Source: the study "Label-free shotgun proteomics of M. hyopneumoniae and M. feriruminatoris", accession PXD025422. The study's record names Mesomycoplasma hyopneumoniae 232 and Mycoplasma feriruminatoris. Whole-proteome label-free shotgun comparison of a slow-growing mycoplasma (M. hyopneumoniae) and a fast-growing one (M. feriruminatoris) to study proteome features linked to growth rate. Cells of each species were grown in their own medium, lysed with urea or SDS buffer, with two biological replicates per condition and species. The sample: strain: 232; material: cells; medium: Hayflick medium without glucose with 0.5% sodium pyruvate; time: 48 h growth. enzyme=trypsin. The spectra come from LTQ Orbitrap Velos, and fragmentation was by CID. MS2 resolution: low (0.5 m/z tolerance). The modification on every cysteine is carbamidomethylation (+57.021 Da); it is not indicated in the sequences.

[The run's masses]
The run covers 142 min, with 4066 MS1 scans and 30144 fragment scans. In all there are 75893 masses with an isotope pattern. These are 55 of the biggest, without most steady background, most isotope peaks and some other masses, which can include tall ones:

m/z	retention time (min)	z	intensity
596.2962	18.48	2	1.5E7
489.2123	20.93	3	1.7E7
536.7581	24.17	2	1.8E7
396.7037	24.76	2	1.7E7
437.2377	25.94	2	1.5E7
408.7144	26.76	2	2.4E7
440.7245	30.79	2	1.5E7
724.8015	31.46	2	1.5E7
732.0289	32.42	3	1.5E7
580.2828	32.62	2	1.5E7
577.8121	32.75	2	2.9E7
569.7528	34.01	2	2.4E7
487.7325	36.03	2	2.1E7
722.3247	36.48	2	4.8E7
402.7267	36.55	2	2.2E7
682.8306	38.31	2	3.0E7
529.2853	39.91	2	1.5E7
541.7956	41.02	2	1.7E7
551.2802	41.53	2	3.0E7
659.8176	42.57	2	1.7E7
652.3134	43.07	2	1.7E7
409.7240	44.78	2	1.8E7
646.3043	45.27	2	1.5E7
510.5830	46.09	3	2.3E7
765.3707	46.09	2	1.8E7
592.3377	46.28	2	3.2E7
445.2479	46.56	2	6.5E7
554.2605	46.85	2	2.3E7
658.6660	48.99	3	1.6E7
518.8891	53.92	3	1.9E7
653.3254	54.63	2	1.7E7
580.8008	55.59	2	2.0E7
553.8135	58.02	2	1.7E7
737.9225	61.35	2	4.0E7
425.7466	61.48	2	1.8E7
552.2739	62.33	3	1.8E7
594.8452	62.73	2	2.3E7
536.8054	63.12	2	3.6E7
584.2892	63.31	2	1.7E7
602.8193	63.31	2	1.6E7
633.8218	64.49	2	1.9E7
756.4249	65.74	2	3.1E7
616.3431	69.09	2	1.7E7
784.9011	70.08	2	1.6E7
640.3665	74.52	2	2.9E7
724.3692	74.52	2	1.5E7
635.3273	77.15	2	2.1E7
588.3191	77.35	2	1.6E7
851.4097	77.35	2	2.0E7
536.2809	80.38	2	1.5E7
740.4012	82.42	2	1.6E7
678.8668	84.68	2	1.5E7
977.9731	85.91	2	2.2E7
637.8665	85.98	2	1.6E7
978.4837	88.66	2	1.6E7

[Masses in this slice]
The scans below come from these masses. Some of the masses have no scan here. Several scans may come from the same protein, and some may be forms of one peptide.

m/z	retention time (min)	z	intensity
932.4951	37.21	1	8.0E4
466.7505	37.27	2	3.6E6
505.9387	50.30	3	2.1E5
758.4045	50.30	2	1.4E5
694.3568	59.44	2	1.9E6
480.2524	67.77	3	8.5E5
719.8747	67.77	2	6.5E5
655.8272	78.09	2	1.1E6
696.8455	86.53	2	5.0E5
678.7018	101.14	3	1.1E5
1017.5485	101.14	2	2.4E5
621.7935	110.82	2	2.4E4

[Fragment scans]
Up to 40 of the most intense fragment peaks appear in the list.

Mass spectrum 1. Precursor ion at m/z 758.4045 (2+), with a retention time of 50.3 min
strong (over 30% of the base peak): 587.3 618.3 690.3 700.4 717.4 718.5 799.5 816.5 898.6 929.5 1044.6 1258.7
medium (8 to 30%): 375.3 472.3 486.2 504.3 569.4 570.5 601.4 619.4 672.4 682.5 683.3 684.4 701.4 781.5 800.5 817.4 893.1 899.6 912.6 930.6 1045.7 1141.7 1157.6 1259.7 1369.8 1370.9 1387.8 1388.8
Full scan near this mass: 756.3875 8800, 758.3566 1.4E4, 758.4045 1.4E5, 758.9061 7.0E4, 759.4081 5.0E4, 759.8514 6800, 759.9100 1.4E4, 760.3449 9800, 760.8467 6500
Ions assigned:
y3	375.3
y4	504.3
y5	618.3
y6	717.4
y7	816.5
y8	929.5
y9	1044.6
y10	1157.6
y11	1258.7
y12	1387.8
b4	472.3
b5	587.3
b6	700.4
b7	799.5
b8	898.6
b10	1141.7
b12	1369.8
y4-18	486.2
y8-17	912.6
b5-18	569.4
b6-18	682.5
b7-18	781.5
a6	672.4
y5 iso1	619.4
b6 iso1	701.4
y6 iso1	718.5
b7 iso1	800.5
y7 iso1	817.4
b8 iso1	899.6
y8 iso1	930.6
y9 iso1	1045.7
y11 iso1	1259.7
y12 iso1	1388.8
Rank 1: KETLDLVVNENNK [0.99]

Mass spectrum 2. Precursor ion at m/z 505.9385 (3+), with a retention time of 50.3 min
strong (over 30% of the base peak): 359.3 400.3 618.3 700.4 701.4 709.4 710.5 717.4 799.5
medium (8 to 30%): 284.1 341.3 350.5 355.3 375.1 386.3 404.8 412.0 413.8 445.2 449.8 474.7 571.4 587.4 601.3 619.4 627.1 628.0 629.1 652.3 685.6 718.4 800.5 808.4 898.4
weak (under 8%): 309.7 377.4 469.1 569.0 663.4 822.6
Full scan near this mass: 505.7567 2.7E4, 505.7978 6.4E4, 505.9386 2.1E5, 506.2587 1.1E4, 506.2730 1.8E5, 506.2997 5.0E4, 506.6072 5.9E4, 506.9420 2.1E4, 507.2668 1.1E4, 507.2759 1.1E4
Same neutral mass as scan 1, at another charge and at about the same time. The peaks in common include scan 1's b5, b6, b7, b8, y3, y5 and y6.
Ions assigned:
y3	375.1
y5	618.3
y5(2+)	309.7
y6	717.4
b5	587.4
b6	700.4
b7	799.5
b7(2+)	400.3
b8	898.4
b8(2+)	449.8
b10(2+)	571.4
y5-17	601.3
b3-18	341.3
y6(2+) or b3	359.3
b12(2+) or y12-18(2+)	685.6
y5 iso1	619.4
b6 iso1	701.4
y6 iso1	718.4
b7 iso1	800.5
Rank 1: KETLDLVVNENNK [0.99]

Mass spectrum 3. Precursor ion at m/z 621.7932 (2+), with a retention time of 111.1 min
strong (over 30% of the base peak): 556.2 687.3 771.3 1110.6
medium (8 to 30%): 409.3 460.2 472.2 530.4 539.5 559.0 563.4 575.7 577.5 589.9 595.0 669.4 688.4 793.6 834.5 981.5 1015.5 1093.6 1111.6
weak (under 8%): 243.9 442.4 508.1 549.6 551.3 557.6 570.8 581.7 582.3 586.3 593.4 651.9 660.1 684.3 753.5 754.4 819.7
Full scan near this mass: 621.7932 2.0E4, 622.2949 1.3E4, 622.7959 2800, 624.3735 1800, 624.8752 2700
Ions assigned:
y3	409.3
y4	556.2
y5	684.3
y6	771.3
y8	1015.5
b4	472.2
b6	687.3
b7	834.5
b8	981.5
b9	1110.6
y6-18	753.5
b6-18	669.4
b9-17	1093.6
b6 iso1	688.4
b9 iso1	1111.6
Rank 1: NLPFSQFFEN [0.99]

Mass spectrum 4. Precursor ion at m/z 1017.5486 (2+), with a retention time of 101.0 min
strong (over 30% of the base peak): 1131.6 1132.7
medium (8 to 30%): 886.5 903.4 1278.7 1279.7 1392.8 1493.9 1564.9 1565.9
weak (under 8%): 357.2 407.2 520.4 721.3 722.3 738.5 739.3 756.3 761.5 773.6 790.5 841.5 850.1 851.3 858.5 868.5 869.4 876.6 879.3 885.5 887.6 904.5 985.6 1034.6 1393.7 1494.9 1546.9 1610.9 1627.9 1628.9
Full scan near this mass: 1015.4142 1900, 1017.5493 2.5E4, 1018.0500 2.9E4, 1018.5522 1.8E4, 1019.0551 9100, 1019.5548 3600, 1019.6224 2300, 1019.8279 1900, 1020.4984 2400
Ions assigned:
y3	407.2
y4	520.4
y6	761.5
y7	876.6
y9	1034.6
y10	1131.6
y11	1278.7
y12	1392.8
y13	1493.9
y14	1564.9
b3	357.2
b7	756.3
b8	903.4
b15	1627.9
y7-18	858.5
y14-18	1546.9
b7-17	739.3
b8-18	885.5
b8-17	886.5
b15-17	1610.9
b8-17 iso1	887.6
b8 iso1	904.5
y10 iso1	1132.7
y11 iso1	1279.7
y12 iso1	1393.7
y13 iso1	1494.9
y14 iso1	1565.9
b15 iso1	1628.9
Rank 1: LNEIATNFPSADQIIFLK [0.99]

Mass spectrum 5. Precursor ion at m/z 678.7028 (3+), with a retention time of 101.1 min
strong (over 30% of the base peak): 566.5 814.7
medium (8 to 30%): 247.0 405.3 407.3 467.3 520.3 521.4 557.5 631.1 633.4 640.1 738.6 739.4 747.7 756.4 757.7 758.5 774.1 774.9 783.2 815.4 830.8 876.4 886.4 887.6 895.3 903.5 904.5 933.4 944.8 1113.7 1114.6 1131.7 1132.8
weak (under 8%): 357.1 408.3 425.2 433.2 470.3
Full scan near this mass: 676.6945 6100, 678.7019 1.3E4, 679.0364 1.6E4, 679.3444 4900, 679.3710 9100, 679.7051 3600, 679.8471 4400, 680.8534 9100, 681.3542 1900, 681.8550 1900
Same neutral mass as scan 4, at another charge and at about the same time. Recurring here: scan 4's b3, b7, b8, y3, y4, y7 and y10.
Ions assigned:
y3	407.3
y4	520.3
y5	633.4
y7	876.4
y10	1131.7
y10(2+)	566.5
y11(2+)	640.1
y13(2+)	747.7
y14(2+)	783.2
b3	357.1
b4	470.3
b7	756.4
b8	903.5
b15(2+)	814.7
b17(2+)	944.8
y10-18	1113.7
y10-18(2+)	557.5
y11-18(2+)	631.1
y13-18(2+)	738.6
y14-18(2+)	774.1
b8-17	886.4
y3 iso1	408.3
b8 iso1	904.5
y10-18 iso1	1114.6
Rank 1: LNEIATNFPSADQIIFLK [0.99]

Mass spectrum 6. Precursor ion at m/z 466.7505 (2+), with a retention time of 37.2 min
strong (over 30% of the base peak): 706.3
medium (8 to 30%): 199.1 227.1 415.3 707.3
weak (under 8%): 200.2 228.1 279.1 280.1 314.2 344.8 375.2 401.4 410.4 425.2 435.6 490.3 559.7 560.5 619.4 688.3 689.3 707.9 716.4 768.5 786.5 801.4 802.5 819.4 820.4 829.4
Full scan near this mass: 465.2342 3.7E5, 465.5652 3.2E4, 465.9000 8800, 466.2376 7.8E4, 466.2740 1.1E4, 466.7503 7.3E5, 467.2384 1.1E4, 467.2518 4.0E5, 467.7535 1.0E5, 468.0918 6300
Ions assigned:
y3	375.2
y4	490.3
y5	619.4
y6	706.3
y7	819.4
b2	227.1
b3	314.2
y6-18	688.3
y7-18	801.4
y7-18(2+)	401.4
a2	199.1
a4	415.3
y6 iso1	707.3
y7-18 iso1	802.5
y7 iso1	820.4
Rank 1: LLSEDVEK [0.99]

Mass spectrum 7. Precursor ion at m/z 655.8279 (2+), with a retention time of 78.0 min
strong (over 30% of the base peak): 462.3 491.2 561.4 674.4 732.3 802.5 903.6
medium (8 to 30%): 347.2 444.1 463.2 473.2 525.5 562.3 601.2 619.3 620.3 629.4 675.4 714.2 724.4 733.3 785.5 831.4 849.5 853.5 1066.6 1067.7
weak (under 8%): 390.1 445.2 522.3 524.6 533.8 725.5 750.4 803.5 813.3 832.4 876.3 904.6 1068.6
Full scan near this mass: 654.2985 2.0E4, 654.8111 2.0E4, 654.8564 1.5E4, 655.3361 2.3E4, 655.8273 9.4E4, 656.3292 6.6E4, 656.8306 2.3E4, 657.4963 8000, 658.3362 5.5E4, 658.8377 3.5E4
Ions assigned:
y3	347.2
y4	462.3
y5	561.4
y6	674.4
y7	802.5
y8	903.6
y9	1066.6
y9(2+)	533.8
b6	750.4
b7	849.5
y7-17	785.5
b3-18	390.1
b4-18	491.2
b5-18	619.3
b6-18	732.3
b7-18	831.4
y4 iso1	463.2
y5 iso1	562.3
y6 iso1	675.4
y7 iso1	803.5
y8 iso1	904.6
y9 iso1	1067.7
Rank 1: EDYTQLVDSIK [0.99]

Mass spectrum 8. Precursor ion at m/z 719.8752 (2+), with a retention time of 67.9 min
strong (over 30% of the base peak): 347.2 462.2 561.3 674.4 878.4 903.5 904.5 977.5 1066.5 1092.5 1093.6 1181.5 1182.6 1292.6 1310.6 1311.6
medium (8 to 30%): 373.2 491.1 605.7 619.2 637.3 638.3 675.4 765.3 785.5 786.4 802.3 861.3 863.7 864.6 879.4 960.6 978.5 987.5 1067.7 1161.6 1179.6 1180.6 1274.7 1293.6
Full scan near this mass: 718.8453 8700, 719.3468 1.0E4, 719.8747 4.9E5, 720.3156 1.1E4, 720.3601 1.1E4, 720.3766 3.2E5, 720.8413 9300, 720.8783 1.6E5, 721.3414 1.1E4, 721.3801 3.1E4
Relative to scan 7, this peptide measures about 128.09 Da heavier. Shared peaks include that scan's y3, y4, y5, y6, y7, y8 and y9. Moved by the same mass: scan 7's b6 to 878.4 (b7 here), b7 to 977.5 (b8 here).
Ions assigned:
y3	347.2
y4	462.2
y5	561.3
y6	674.4
y7	802.3
y8	903.5
y9	1066.5
y10	1181.5
y11	1310.6
b3	373.2
b5	637.3
b6	765.3
b7	878.4
b8	977.5
b9	1092.5
b10	1179.6
b11	1292.6
y7-17	785.5
b5-18	619.2
b7-17	861.3
b10-18	1161.6
b11-18	1274.7
y6 iso1	675.4
y7-17 iso1	786.4
b7 iso1	879.4
y8 iso1	904.5
b8 iso1	978.5
y9 iso1	1067.7
b9 iso1	1093.6
b10 iso1	1180.6
y10 iso1	1182.6
y11 iso1	1311.6
Rank 1: KEDYTQLVDSIK [0.99]

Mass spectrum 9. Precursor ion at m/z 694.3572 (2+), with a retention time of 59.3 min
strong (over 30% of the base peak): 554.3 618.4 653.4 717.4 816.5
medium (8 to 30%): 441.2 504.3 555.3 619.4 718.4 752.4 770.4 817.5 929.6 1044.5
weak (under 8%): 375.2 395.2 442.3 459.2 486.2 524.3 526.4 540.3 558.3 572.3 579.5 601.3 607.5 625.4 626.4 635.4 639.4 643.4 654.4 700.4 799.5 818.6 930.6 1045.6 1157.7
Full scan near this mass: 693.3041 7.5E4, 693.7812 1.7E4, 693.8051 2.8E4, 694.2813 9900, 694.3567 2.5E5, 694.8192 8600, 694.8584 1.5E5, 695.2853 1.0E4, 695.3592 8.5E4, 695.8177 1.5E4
Relative to scan 2, this peptide measures about 128.09 Da lighter. Recurring here: scan 2's y3, y5 and y6. Shifted by that mass: scan 2's b5 to 459.2 (b4 here), b6 to 572.3 (b5 here), b8 to 770.4 (b7 here).
Ions assigned:
y3	375.2
y4	504.3
y5	618.4
y6	717.4
y7	816.5
y8	929.6
y9	1044.5
y10	1157.7
y10(2+)	579.5
b4	459.2
b5	572.3
b7	770.4
y4-18	486.2
y5-17	601.3
y6-17	700.4
y7-17	799.5
b4-18	441.2
b5-18	554.3
b6-18	653.4
b7-18	752.4
b5-18 iso1	555.3
y5 iso1	619.4
b6-18 iso1	654.4
y6 iso1	718.4
y7 iso1	817.5
y8 iso1	930.6
y9 iso1	1045.6
Rank 1: ETLDLVVNENNK [0.99]

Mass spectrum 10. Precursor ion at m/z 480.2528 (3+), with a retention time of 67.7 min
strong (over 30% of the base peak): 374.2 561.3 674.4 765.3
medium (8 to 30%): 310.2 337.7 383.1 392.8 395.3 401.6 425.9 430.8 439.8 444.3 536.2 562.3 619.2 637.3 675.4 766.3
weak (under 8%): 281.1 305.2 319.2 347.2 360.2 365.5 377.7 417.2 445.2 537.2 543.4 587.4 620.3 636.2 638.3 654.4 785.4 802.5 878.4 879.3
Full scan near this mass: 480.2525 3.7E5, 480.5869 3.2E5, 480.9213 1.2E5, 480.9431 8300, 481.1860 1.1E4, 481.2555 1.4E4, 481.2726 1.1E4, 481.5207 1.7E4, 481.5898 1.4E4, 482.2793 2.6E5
The same neutral mass as scan 8, in a different charge state and at about the same time. Recurring here: that scan's b5, b6, b7, y3, y5, y6 and y7.
Ions assigned:
y3	347.2
y5	561.3
y5(2+)	281.1
y6	674.4
y6(2+)	337.7
y7	802.5
y7(2+)	401.6
b4	536.2
b5	637.3
b5(2+)	319.2
b6	765.3
b6(2+)	383.1
b7	878.4
b7(2+)	439.8
y5-18	543.4
y7-17	785.4
y7-18(2+)	392.8
b5-18	619.2
b6-18(2+)	374.2
b7-18(2+)	430.8
b4 iso1	537.2
y5 iso1	562.3
b5 iso1	638.3
y6 iso1	675.4
b6 iso1	766.3
b7 iso1	879.3
Rank 1: KEDYTQLVDSIK [0.90]

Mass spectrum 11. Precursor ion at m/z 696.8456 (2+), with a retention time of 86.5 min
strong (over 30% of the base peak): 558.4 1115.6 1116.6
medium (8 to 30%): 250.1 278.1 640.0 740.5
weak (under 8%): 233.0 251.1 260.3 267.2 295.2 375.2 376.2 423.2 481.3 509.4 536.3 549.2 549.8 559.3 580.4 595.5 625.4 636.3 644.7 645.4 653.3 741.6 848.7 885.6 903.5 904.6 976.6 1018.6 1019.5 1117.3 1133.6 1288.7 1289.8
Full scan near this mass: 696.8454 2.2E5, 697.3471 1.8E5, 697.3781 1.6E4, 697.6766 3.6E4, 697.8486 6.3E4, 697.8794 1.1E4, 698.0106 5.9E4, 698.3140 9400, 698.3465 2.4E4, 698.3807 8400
Ions assigned:
y4	536.3
y6	740.5
y7	903.5
y8	1018.6
y9	1115.6
y9(2+)	558.4
y10(2+)	640.0
b2	278.1
b3	375.2
b5	653.3
y7-18	885.6
b5-17	636.3
a2	250.1
y6 iso1	741.6
y7 iso1	904.6
y8 iso1	1019.5
y9 iso1	1116.6
Rank 1: NYPDYGFYIIK [0.99]

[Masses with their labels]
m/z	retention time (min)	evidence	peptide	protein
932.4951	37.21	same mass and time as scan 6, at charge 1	LLSEDVEK	mhp385
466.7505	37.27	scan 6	LLSEDVEK	mhp385
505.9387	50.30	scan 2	KETLDLVVNENNK	mhp385
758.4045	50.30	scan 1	KETLDLVVNENNK	mhp385
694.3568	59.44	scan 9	ETLDLVVNENNK	mhp385
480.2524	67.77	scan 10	KEDYTQLVDSIK	mhp385
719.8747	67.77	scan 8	KEDYTQLVDSIK	mhp385
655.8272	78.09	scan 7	EDYTQLVDSIK	mhp385
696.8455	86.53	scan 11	NYPDYGFYIIK	mhp385
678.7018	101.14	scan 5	LNEIATNFPSADQIIFLK	mhp385
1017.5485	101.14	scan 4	LNEIATNFPSADQIIFLK	mhp385
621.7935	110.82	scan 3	NLPFSQFFEN	mhp385

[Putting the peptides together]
- Scans 1, 2, 3, 4, 5, 6, 7, 8, 9, 10 and 11: 8 peptides of Uncharacterized protein (mhp385, Q600R9, Mesomycoplasma hyopneumoniae). These scans cover residues 808-858 and 876-896 of its 988 residues.